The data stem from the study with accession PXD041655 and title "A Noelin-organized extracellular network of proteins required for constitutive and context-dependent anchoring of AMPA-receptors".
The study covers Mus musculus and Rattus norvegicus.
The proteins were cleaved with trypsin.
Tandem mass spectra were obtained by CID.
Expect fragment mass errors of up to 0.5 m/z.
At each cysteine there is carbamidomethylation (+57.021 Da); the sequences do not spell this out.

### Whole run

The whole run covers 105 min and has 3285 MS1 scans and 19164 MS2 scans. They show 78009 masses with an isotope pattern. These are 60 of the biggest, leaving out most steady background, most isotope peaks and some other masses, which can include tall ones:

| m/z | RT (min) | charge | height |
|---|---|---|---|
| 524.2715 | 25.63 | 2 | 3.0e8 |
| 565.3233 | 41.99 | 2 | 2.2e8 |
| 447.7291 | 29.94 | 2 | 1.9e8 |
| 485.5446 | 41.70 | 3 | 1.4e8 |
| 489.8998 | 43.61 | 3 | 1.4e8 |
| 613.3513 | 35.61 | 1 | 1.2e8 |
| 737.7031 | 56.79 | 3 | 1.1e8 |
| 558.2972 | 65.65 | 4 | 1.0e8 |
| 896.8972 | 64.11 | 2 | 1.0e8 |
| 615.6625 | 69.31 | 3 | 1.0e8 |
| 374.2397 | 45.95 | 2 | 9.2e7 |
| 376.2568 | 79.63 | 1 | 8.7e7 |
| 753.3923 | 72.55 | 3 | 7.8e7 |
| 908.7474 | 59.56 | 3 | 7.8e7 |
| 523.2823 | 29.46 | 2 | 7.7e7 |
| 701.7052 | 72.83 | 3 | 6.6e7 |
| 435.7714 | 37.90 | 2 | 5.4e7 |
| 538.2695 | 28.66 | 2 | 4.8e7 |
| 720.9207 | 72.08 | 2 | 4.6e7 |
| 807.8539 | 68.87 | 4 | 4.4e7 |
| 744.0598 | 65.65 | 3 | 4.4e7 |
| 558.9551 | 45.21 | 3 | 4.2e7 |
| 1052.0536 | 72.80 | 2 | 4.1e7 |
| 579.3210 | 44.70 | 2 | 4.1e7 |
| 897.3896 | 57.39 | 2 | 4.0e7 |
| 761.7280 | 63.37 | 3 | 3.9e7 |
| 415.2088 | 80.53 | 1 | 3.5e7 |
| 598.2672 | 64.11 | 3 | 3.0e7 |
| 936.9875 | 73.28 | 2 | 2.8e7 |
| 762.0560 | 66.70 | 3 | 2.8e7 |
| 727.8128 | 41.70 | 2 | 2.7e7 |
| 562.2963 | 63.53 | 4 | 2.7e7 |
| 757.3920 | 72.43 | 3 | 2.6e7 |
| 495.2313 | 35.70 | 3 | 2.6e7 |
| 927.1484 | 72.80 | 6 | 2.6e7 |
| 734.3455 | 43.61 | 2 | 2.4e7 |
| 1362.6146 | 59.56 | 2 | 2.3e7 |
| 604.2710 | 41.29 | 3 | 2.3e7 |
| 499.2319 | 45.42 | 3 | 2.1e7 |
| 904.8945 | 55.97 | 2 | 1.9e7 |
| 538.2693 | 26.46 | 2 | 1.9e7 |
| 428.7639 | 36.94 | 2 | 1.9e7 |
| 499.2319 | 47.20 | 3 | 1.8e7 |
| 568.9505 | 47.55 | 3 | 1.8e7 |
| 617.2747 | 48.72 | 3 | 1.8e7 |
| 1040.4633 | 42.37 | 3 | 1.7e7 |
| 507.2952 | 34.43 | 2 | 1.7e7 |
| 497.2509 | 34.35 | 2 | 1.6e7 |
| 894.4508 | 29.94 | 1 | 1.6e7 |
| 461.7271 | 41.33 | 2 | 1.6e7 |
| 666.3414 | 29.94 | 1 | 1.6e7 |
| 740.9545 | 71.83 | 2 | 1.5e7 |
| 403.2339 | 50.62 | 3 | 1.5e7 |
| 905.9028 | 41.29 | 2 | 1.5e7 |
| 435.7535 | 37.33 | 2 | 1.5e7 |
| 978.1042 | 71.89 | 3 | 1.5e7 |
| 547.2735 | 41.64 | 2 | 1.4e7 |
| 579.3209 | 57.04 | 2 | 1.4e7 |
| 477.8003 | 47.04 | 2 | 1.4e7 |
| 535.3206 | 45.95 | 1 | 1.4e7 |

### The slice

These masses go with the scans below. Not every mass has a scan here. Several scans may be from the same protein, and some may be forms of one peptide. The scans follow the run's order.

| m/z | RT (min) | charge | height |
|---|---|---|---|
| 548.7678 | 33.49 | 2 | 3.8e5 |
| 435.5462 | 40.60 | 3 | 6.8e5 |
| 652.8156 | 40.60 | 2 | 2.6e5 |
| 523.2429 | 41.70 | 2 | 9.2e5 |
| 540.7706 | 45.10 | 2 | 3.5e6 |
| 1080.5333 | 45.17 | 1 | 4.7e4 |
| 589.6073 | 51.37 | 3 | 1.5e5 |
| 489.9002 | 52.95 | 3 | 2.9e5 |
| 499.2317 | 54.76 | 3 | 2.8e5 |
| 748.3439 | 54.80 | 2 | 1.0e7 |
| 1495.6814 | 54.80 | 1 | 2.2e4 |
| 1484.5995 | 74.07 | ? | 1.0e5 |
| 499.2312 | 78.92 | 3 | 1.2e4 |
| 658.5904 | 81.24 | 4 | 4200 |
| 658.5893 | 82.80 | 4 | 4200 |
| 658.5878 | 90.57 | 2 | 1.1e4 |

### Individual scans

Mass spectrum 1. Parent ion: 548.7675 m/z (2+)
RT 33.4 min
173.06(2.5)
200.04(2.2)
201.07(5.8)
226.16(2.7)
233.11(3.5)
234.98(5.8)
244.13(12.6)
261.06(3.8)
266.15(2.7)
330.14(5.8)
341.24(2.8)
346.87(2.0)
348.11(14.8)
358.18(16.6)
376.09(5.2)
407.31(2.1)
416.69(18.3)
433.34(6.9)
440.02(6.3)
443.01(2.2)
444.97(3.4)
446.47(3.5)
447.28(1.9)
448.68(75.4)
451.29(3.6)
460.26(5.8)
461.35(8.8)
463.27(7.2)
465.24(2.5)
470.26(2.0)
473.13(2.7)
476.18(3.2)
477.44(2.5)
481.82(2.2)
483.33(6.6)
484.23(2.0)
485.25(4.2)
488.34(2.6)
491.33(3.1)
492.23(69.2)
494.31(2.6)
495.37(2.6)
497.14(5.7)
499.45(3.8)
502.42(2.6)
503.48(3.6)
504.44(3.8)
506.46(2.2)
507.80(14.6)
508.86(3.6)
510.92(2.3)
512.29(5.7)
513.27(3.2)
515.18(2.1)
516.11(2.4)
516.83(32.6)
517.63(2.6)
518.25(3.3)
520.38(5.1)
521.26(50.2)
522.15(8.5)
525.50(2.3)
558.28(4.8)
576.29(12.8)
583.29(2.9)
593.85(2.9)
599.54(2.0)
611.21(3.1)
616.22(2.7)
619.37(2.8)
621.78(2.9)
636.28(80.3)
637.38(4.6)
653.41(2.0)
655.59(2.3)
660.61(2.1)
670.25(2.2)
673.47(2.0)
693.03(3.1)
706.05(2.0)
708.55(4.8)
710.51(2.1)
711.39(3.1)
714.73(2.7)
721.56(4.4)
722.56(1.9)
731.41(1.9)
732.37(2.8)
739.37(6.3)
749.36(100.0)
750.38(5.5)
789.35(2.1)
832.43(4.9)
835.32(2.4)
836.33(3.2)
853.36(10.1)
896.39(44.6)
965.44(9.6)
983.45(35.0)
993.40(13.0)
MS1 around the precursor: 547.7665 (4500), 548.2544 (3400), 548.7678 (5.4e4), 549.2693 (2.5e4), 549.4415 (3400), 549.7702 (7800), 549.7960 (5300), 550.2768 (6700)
Top hit: ISM(ox)LDYNPK (secure, 99%)
Source protein: Noelin (Olfm1, O88998)
Assigned peaks: a2 173.06; b2 201.07; y2-H2O 226.16; y2 244.13; b3-H2O 330.14; b3 348.11; y3 358.18; y7²⁺ 448.68; b4 461.35; y8²⁺ 492.23; y4 521.26; y4 13C 522.15; b5-H2O 558.28; b5 576.29; y5 636.28; y5 13C 637.38; y6-H2O 731.41; y6-NH3 732.37; b6 739.37; y6 749.36; y6 13C 750.38; b7-H2O 835.32; b7-NH3 836.33; b7 853.36; y7 896.39; y8-H2O 965.44; y8 983.45

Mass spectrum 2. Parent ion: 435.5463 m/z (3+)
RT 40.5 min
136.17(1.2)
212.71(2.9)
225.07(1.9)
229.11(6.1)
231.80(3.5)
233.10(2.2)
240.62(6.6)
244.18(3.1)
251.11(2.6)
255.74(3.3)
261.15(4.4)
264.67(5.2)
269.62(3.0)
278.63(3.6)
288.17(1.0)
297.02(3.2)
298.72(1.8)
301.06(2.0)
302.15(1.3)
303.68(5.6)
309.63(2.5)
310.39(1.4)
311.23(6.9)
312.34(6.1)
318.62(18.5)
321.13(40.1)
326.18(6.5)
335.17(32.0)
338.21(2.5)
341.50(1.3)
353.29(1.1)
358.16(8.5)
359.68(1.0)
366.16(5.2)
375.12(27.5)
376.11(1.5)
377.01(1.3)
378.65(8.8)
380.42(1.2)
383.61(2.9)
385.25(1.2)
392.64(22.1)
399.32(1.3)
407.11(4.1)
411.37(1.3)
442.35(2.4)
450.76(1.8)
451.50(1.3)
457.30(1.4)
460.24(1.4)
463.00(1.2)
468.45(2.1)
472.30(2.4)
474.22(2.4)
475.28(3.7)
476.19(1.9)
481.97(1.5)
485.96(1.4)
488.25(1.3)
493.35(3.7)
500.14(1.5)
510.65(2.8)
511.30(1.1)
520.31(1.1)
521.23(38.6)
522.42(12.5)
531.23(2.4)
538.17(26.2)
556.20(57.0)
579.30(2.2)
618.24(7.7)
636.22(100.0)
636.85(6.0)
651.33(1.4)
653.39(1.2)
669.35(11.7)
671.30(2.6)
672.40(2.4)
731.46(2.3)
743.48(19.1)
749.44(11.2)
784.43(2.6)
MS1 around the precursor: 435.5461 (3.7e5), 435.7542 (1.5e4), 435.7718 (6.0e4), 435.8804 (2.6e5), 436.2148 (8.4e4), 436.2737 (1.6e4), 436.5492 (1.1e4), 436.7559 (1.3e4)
Relative to scan 1, this peptide measures about 208.10 Da heavier. The peaks in common include scan 1's y2, y3, y4, y5 and y6. Shifted by that mass: that scan's b3 to 556.20 (b5 here), b4 to 669.35 (b6 here), b5 to 784.43 (b7 here).
Top hit: SHISMLDYNPK (secure, 99%)
Source protein: Noelin (Olfm1, O88998)
Assigned peaks: y2 244.18; b5²⁺ 278.63; y5²⁺ 318.62; b6²⁺ 335.17; b3 338.21; y3 358.16; y6²⁺ 375.12; b7²⁺ 392.64; b4-H2O 407.11; b8²⁺ 474.22; y4 521.23; y4 13C 522.42; b9²⁺ 531.23; b5-H2O 538.17; b5 556.20; y5 636.22; b6 669.35; y6 749.44; b7 784.43

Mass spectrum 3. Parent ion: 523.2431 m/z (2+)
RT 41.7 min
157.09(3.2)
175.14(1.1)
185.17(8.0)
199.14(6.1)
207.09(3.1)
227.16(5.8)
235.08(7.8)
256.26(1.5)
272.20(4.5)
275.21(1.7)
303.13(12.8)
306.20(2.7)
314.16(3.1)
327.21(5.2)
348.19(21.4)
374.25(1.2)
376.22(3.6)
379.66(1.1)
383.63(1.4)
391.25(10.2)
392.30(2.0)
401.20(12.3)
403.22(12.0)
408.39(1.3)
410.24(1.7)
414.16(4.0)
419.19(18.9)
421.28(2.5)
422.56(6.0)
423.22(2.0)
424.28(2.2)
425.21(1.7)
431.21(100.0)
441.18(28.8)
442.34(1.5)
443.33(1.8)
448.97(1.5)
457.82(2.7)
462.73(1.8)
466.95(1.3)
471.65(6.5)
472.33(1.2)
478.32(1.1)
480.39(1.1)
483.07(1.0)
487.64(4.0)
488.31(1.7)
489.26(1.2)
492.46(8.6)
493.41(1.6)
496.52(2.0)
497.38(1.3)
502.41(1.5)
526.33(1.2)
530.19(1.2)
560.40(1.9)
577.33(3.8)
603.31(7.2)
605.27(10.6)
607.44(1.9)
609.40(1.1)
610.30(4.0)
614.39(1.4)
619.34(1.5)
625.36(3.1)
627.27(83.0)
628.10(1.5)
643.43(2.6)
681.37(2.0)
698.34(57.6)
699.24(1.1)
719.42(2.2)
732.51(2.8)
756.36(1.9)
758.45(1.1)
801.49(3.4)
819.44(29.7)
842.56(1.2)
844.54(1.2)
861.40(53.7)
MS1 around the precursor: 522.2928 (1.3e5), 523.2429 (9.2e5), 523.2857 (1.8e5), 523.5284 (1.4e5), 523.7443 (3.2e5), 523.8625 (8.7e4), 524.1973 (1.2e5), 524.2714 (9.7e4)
Top hit: ALYAWNNGH (secure, 99%)
Source protein: Noelin (Olfm1, O88998) (or a close relative)
Assigned peaks: a2 157.09; b2 185.17; y5²⁺ 314.16; y3 327.21; b3 348.19; a4 391.25; b4-H2O 401.20; b4 419.19; y4-H2O 423.22; y7²⁺ 431.21; y4 441.18; y4 13C 442.34; a5 577.33; b5 605.27; y5-NH3 610.30; y5 627.27; y5 13C 628.10; y6 698.34; y6 13C 699.24; b6 719.42; y7 861.40

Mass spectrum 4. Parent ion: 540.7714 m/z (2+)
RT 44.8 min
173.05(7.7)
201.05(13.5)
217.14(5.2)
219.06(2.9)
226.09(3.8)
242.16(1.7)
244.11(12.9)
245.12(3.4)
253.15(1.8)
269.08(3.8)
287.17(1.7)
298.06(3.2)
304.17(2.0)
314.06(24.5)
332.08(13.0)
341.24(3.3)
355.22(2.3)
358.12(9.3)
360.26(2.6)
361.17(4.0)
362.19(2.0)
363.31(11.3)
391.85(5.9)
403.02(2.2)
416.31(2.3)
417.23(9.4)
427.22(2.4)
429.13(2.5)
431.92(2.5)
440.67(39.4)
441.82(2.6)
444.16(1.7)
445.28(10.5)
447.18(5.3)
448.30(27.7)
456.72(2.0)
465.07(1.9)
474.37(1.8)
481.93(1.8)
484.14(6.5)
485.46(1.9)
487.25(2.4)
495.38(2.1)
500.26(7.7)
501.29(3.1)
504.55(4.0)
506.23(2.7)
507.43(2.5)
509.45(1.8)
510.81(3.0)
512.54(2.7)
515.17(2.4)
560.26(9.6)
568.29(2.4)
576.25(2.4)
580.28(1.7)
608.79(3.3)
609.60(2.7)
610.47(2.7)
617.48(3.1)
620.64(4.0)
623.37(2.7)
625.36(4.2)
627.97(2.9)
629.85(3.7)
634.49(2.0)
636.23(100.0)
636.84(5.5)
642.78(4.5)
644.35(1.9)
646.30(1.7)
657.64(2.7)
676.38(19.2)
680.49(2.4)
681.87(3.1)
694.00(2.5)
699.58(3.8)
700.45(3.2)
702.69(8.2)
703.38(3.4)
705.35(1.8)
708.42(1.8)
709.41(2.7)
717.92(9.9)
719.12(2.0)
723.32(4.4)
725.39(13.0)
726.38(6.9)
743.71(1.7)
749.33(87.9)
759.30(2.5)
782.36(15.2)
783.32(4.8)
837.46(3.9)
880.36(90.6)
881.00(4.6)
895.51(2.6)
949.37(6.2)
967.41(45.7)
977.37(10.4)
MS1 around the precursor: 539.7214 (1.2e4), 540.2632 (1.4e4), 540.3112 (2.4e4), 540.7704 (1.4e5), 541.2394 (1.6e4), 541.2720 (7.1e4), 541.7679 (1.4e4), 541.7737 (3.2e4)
Compared with scan 1, the neutral mass is about 15.99 Da lighter. Recurring here: that scan's b2, y2, y3, y5 and y6. Shifted by that mass: that scan's b3 to 332.08, b4 to 445.28, b5 to 560.26, b6 to 723.32, b7 to 837.46.
Top hit: ISMLDYNPK (secure, 99%)
Source protein: Noelin (Olfm1, O88998)
Assigned peaks: a2 173.05; b2 201.05; y2-H2O 226.09; y2 244.11; a3 304.17; b3-H2O 314.06; b3 332.08; y3 358.12; a4 417.23; b4-H2O 427.22; y7²⁺ 440.67; b4 445.28; b5 560.26; y5 636.23; b6 723.32; y6 749.33; b7 837.46; y7 880.36; y8-H2O 949.37; y8 967.41

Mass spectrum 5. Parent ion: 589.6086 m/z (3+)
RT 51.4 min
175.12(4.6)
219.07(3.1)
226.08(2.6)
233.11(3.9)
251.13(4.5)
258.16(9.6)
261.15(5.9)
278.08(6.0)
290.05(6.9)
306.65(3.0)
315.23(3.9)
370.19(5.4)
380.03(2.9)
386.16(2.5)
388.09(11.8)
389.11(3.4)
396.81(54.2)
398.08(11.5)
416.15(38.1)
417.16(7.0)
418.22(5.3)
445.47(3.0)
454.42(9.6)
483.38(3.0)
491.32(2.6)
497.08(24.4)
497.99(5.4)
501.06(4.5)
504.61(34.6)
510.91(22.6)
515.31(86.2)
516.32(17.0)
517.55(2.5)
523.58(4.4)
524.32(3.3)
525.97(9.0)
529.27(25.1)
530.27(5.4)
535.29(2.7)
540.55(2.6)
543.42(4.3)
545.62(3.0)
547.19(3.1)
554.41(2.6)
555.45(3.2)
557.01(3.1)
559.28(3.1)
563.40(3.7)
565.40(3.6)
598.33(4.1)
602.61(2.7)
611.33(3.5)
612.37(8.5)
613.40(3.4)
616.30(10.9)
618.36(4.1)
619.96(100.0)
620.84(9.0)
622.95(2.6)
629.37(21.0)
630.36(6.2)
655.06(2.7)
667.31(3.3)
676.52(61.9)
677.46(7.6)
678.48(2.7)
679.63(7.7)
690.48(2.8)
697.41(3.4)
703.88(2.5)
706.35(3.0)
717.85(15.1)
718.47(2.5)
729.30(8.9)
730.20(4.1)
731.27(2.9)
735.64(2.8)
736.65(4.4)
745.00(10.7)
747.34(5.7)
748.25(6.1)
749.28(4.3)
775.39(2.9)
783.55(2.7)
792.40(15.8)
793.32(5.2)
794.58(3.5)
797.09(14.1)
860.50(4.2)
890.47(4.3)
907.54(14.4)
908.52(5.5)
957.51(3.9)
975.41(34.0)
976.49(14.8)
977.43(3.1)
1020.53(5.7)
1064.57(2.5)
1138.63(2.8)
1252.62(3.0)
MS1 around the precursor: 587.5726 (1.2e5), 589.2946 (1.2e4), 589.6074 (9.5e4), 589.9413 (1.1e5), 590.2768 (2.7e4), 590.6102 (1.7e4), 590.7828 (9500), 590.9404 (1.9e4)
Top hit: (fo)-YSHISMLDYNPKDR (favoured, 80%); YS(fo)HISMLDYNPKDR (outside chance, 5%)
The fragments leave the site open.
Source protein: Noelin (Olfm1, O88998)
Assigned peaks for the leading candidate: y1 175.12; a2 251.13; y4²⁺ 258.16; a3 388.09; y6²⁺ 396.81; b3-H2O 398.08; b3 416.15; b3 13C 417.16; y7²⁺ 454.42; y12³⁺ 497.08; y8²⁺ 510.91; y4 515.31; y4 13C 516.32; b4 529.27; b4 13C 530.27; b5-H2O 598.33; y5-NH3 612.37; y5-NH3 13C 613.40; b5 616.30; y10²⁺ 619.96; y5 629.37; y5 13C 630.36; y11²⁺ 676.52; b6-H2O 729.30; b6-H2O 13C 730.20; y12²⁺ 745.00; b6 747.34; y6-NH3 775.39; y6 792.40; y6 13C 793.32; b13²⁺ 797.09; b7 860.50; y7 907.54; y7 13C 908.52; b8 975.41; b8 13C 976.49; y8 1020.53; b9 1138.63; b10 1252.62

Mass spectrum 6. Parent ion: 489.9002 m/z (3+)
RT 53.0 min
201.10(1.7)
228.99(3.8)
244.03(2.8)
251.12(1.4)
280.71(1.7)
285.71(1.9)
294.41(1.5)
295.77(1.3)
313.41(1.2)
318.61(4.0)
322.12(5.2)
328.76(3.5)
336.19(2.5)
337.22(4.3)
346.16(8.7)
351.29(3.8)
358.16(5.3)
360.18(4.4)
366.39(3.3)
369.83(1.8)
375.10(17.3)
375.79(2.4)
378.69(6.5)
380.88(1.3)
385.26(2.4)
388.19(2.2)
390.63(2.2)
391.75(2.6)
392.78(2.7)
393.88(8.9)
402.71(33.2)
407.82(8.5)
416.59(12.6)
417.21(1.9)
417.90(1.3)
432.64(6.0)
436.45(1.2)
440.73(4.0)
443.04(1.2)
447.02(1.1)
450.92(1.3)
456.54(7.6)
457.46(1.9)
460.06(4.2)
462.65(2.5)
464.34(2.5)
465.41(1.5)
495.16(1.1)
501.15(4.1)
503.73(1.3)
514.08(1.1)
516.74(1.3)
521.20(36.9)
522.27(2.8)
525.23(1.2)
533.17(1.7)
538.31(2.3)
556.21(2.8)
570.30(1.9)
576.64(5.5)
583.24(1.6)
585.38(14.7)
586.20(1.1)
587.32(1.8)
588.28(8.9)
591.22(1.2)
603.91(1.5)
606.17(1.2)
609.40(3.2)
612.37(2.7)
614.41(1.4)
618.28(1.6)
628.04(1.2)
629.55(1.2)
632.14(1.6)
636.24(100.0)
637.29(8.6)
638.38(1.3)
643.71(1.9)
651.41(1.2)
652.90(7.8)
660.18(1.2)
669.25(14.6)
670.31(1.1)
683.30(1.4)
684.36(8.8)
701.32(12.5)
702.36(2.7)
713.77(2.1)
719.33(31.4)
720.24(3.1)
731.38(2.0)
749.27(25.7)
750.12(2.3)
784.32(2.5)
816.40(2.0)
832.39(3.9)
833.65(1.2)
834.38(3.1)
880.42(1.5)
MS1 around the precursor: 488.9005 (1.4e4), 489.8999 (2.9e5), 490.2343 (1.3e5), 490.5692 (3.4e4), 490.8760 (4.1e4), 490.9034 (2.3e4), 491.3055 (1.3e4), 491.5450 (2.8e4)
Relative to scan 2, the neutral mass is about 163.06 Da heavier. The peaks in common include that scan's y2, y3, y4, y5, y6 and y6²⁺. Moved by the same mass, divided by the ion's charge: scan 2's b3 to 501.15 (b4 here), b5 to 719.33 (b6 here), b6 to 832.39 (b7 here), b6²⁺ to 416.59 (b7²⁺ here).
Top hit: YSHISMLDYNPK (secure, 99%)
Source protein: Noelin (Olfm1, O88998)
Assigned peaks: y2 244.03; y3 358.16; y6²⁺ 375.10; b3 388.19; b7-H2O²⁺ 407.82; b7²⁺ 416.59; y7²⁺ 440.73; b4 501.15; y4 521.20; y4 13C 522.27; b5 588.28; y10²⁺ 609.40; y5 636.24; y5 13C 637.29; b6-H2O 701.32; b6-H2O 13C 702.36; b6 719.33; b6 13C 720.24; y6 749.27; y6 13C 750.12; b7 832.39

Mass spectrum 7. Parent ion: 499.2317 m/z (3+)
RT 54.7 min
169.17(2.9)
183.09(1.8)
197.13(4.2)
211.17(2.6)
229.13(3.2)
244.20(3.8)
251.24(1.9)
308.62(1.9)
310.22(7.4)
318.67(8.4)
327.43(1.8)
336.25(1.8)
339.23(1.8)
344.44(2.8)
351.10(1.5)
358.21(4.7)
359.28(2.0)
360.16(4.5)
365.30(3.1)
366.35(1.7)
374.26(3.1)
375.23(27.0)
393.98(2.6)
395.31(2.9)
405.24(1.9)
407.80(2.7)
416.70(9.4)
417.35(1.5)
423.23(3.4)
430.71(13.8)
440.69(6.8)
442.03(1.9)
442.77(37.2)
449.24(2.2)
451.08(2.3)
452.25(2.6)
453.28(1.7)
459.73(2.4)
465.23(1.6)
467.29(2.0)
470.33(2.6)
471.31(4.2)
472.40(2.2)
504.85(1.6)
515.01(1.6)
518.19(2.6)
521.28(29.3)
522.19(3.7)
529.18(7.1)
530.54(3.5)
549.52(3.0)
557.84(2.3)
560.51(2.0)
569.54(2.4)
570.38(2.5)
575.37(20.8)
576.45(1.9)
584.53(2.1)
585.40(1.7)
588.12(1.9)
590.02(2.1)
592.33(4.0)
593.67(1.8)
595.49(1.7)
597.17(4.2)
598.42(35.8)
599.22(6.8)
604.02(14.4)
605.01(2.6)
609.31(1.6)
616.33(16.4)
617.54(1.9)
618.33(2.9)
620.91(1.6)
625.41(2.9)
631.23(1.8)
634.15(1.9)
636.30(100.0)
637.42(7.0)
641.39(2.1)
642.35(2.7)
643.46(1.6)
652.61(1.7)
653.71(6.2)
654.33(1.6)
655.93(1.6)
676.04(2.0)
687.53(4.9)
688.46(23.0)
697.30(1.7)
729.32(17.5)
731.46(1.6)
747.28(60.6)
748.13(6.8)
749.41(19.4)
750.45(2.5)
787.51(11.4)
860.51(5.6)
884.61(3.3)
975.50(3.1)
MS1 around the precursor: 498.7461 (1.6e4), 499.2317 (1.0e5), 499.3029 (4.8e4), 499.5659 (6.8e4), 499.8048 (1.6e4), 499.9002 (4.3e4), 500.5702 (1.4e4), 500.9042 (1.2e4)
Relative to scan 6, this peptide measures about 27.99 Da heavier. The peaks in common include that scan's y2, y3, y4, y5, y6, y6²⁺ and y7²⁺. Shifted by that mass, divided by the ion's charge: scan 6's b4 to 529.18, b5 to 616.33, b6 to 747.28, b7 to 860.51, b7²⁺ to 430.71.
Top hit: (fo)-YSHISMLDYNPK (favoured, 70%); YS(fo)HISMLDYNPK (outside chance, 15%)
The fragments leave the site open.
Source protein: Noelin (Olfm1, O88998)
Assigned peaks for the leading candidate: y2 244.20; y5²⁺ 318.67; y3 358.21; b6²⁺ 374.26; y6²⁺ 375.23; b7²⁺ 430.71; y7²⁺ 440.69; y4 521.28; y4 13C 522.19; b4 529.18; b5 616.33; y5 636.30; y5 13C 637.42; b6-H2O 729.32; b6 747.28; b6 13C 748.13; y6 749.41; y6 13C 750.45; b7 860.51; b8 975.50

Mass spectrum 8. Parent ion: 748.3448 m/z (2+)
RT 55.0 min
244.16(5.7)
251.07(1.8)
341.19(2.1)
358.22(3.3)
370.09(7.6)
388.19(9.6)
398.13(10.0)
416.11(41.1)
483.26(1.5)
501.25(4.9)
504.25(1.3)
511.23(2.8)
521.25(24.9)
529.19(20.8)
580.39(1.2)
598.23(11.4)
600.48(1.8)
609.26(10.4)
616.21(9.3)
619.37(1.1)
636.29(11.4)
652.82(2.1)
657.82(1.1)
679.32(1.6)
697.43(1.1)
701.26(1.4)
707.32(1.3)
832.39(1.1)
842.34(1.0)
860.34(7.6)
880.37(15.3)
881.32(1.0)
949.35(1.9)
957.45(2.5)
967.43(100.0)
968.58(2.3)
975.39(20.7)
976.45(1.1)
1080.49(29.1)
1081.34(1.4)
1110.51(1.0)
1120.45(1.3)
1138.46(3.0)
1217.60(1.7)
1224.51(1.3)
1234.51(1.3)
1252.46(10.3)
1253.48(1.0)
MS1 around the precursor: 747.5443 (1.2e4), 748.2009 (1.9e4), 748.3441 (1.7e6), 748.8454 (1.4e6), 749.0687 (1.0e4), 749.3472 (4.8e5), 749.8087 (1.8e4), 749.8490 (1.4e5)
Compared with scan 6, the neutral mass is about 28.00 Da heavier. The peaks in common include scan 6's y2, y3, y4, y5 and y10²⁺. Shifted by that mass: that scan's b3 to 416.11, b4 to 529.19, b5 to 616.21, b7 to 860.34.
Top hit: (fo)-YSHISMLDYNPK (probable, 85%)
Source protein: Noelin (Olfm1, O88998)
Assigned peaks: y2 244.16; y3-NH3 341.19; y3 358.22; a3 388.19; b3-H2O 398.13; b3 416.11; a4 501.25; b4-H2O 511.23; y4 521.25; b4 529.19; b5-H2O 598.23; y10²⁺ 609.26; b5 616.21; y5 636.29; y11²⁺ 652.82; b7 860.34; y7 880.37; y7 13C 881.32; b8-H2O 957.45; y8 967.43; y8 13C 968.58; b8 975.39; b8 13C 976.45; y9 1080.49; y9 13C 1081.34; b9-H2O 1120.45; b9 1138.46; b10-H2O 1234.51; b10 1252.46; b10 13C 1253.48

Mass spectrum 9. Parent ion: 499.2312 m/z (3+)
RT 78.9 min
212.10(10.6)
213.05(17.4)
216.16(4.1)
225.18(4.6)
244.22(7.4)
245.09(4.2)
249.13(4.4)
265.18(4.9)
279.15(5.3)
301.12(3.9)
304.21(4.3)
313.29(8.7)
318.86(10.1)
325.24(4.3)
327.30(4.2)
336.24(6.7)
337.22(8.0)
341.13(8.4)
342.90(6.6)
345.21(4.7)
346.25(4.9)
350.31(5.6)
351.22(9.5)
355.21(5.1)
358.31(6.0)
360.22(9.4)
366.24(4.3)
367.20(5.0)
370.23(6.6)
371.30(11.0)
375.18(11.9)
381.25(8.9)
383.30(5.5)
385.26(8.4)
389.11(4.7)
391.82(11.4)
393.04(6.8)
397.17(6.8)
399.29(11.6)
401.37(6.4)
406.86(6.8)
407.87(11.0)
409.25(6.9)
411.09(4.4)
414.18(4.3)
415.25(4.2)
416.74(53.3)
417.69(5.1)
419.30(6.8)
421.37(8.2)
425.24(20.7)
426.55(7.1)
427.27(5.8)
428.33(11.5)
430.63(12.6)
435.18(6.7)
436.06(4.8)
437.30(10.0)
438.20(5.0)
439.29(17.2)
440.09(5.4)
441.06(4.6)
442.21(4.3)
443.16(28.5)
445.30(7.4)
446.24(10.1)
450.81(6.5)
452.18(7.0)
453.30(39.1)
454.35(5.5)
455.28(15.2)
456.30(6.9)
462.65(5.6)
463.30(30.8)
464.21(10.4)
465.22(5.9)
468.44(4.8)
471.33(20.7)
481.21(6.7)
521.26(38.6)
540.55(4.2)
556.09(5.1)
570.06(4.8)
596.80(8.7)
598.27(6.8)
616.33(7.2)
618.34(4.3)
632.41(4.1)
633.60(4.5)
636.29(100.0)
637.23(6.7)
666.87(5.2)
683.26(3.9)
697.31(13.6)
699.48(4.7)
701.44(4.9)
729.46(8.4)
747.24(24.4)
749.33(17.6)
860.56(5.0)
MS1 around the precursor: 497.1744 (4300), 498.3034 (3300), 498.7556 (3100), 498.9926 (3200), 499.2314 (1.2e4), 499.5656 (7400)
Top hit: YS(fo)HISMLDYNPK (uncertain, 50%); YSHIS(fo)MLDYNPK (outside chance, 35%)
The fragments leave the site open.
Source protein: Noelin (Olfm1, O88998)
Assigned peaks for the leading candidate: y2 244.22; b2 279.15; y5²⁺ 318.86; y3-NH3 341.13; y3 358.31; y6²⁺ 375.18; b7²⁺ 430.63; y4 521.26; b5 616.33; y5 636.29; y5 13C 637.23; b6 747.24; y6 749.33

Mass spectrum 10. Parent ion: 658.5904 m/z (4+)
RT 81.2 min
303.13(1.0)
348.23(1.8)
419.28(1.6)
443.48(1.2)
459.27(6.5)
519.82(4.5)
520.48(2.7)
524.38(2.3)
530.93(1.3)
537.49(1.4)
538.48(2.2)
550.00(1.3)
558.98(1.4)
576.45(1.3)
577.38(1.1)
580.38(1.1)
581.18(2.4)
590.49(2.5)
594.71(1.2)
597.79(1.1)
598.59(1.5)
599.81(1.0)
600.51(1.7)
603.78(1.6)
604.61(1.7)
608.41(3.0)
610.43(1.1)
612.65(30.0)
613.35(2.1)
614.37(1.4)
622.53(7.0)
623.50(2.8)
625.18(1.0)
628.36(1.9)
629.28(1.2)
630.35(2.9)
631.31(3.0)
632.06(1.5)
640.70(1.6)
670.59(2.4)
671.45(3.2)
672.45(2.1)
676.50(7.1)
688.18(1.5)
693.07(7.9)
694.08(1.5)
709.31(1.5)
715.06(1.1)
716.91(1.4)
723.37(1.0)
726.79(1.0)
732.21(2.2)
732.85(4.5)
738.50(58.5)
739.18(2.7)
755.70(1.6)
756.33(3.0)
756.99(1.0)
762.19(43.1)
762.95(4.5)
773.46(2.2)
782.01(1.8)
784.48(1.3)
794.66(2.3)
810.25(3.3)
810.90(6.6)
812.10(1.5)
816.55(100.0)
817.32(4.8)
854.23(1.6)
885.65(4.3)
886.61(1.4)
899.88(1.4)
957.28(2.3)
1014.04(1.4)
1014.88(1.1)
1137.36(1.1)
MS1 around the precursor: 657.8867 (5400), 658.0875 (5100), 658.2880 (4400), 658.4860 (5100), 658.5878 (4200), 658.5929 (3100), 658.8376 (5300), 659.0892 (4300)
Top hit: ALYAWNN(deam)GHQTLYNVTLFHVIR (favoured, 80%); ALYAWNNGHQ(deam)TLYNVTLFHVIR (outside chance, 5%); ALYAWN(deam)NGHQTLYNVTLFHVIR (outside chance, 5%)
The fragments leave the site open.
Source protein: Noelin (Olfm1, O88998)
Assigned peaks for the leading candidate: y4 524.38; y10²⁺ 631.31; y5 671.45; y12²⁺ or y18³⁺ 738.50; y19³⁺ 762.19; y20³⁺ 816.55; y7 885.65; y7 13C 886.61; y16²⁺ 957.28

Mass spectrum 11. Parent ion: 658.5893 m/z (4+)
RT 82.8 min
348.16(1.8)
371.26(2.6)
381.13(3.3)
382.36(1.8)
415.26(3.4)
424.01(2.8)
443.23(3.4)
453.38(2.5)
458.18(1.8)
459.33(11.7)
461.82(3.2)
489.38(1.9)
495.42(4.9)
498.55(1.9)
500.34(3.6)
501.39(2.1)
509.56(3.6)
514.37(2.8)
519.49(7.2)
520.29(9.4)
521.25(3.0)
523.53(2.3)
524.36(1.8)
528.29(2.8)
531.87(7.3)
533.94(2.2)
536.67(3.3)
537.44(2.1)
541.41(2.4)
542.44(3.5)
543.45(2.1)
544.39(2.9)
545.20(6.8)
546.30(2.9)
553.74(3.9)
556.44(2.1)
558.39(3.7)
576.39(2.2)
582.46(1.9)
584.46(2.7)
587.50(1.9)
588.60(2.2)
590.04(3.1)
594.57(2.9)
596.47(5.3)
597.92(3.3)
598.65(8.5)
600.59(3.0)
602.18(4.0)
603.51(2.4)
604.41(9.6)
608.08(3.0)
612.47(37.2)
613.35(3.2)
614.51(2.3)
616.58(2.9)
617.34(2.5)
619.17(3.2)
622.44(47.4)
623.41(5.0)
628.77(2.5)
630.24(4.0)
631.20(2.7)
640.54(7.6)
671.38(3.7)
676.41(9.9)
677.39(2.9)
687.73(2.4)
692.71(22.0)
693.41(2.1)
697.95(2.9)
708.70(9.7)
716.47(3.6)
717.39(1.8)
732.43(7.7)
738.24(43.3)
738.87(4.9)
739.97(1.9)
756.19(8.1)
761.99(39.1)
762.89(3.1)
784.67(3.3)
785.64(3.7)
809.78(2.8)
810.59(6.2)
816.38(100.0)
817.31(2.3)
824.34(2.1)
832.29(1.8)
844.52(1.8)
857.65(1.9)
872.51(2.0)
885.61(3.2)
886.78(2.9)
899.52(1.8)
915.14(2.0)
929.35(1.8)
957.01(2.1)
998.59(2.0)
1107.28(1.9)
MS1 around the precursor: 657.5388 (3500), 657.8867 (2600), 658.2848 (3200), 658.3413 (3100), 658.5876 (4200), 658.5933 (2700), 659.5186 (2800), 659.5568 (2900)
Top hit: ALYAWNN(deam)GHQTLYNVTLFHVIR (favoured, 80%); ALYAWNNGHQTLYN(deam)VTLFHVIR (outside chance, 10%)
The fragments leave the site open.
Source protein: Noelin (Olfm1, O88998)
Assigned peaks for the leading candidate: y11³⁺ 459.33; y5 671.38; y17³⁺ 676.41; y12²⁺ 738.24; y19-H2O³⁺ 756.19; y19³⁺ 761.99; b7-H2O or y20³⁺ 816.38; y7 885.61

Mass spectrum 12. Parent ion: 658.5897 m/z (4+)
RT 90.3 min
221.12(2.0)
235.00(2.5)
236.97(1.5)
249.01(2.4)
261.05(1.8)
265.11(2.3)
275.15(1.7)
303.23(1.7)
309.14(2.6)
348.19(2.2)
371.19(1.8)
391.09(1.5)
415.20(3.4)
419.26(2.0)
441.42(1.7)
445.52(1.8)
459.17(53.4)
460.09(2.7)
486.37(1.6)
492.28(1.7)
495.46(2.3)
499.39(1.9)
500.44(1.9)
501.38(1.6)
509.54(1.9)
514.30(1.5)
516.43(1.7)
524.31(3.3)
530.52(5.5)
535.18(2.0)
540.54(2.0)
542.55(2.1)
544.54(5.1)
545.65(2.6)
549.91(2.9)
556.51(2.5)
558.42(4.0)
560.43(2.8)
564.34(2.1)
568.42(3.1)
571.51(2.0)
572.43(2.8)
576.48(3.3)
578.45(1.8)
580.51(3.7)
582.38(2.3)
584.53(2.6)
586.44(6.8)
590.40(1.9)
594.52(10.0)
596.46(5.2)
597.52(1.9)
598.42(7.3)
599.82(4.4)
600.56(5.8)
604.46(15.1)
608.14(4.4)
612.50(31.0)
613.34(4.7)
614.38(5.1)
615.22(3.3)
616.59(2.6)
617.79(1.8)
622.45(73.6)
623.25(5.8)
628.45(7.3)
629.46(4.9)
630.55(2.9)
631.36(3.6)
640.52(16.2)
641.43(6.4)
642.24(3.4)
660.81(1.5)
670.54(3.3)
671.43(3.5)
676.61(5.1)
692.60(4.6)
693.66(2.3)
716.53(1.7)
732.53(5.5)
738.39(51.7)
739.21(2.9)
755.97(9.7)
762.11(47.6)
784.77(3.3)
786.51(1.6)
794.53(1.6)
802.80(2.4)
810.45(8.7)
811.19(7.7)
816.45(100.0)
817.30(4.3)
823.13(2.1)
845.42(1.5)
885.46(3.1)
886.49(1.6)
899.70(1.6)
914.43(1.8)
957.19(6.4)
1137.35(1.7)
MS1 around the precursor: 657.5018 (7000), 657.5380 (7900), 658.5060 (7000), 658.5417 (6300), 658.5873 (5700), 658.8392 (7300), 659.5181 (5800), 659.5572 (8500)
Top hit: ALYAWNN(deam)GHQTLYNVTLFHVIR (favoured, 75%); ALYAWNNGHQ(deam)TLYNVTLFHVIR (outside chance, 15%)
The fragments leave the site open.
Source protein: Noelin (Olfm1, O88998)
Assigned peaks for the leading candidate: b3 348.19; b4 419.26; y11³⁺ 459.17; y4 524.31; y5 671.43; y12²⁺ 738.39; y19³⁺ 762.11; y20-H2O³⁺ 810.45; y20³⁺ or b7-H2O 816.45; y7 885.46; y7 13C 886.49; y16²⁺ 957.19

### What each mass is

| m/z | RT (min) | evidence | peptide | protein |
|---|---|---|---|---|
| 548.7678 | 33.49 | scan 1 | ISM(ox)LDYNPK | Olfm1 |
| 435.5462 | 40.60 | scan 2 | SHISMLDYNPK | Olfm1 |
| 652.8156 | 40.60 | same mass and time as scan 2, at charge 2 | SHISMLDYNPK | Olfm1 |
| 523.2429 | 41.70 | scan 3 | ALYAWNNGH | Olfm1 (or a close relative) |
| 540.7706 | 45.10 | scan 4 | ISMLDYNPK | Olfm1 |
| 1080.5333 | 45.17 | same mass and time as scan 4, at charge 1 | ISMLDYNPK | Olfm1 |
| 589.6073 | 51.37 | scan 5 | (fo)-YSHISMLDYNPKDR (site uncertain) | Olfm1 |
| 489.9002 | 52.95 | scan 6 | YSHISMLDYNPK | Olfm1 |
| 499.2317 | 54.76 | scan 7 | (fo)-YSHISMLDYNPK (site uncertain) | Olfm1 |
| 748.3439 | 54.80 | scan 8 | (fo)-YSHISMLDYNPK | Olfm1 |
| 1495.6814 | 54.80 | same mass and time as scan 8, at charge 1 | (fo)-YSHISMLDYNPK | Olfm1 |
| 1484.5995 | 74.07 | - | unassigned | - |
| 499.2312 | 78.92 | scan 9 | YS(fo)HISMLDYNPK (site uncertain) | Olfm1 |
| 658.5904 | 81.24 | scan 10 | ALYAWNN(deam)GHQTLYNVTLFHVIR (site uncertain) | Olfm1 |
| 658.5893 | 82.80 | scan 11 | ALYAWNN(deam)GHQTLYNVTLFHVIR (site uncertain) | Olfm1 |
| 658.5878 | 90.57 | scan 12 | ALYAWNN(deam)GHQTLYNVTLFHVIR (site uncertain) | Olfm1 |

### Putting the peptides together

- Scans 1, 2, 3, 4, 5, 6, 7, 8, 9, 10, 11 and 12: 6 peptides of Noelin (Olfm1, O88998). These scans cover residues 446-481 of its 485 residues. 1 of the peptides could also come from a close relative.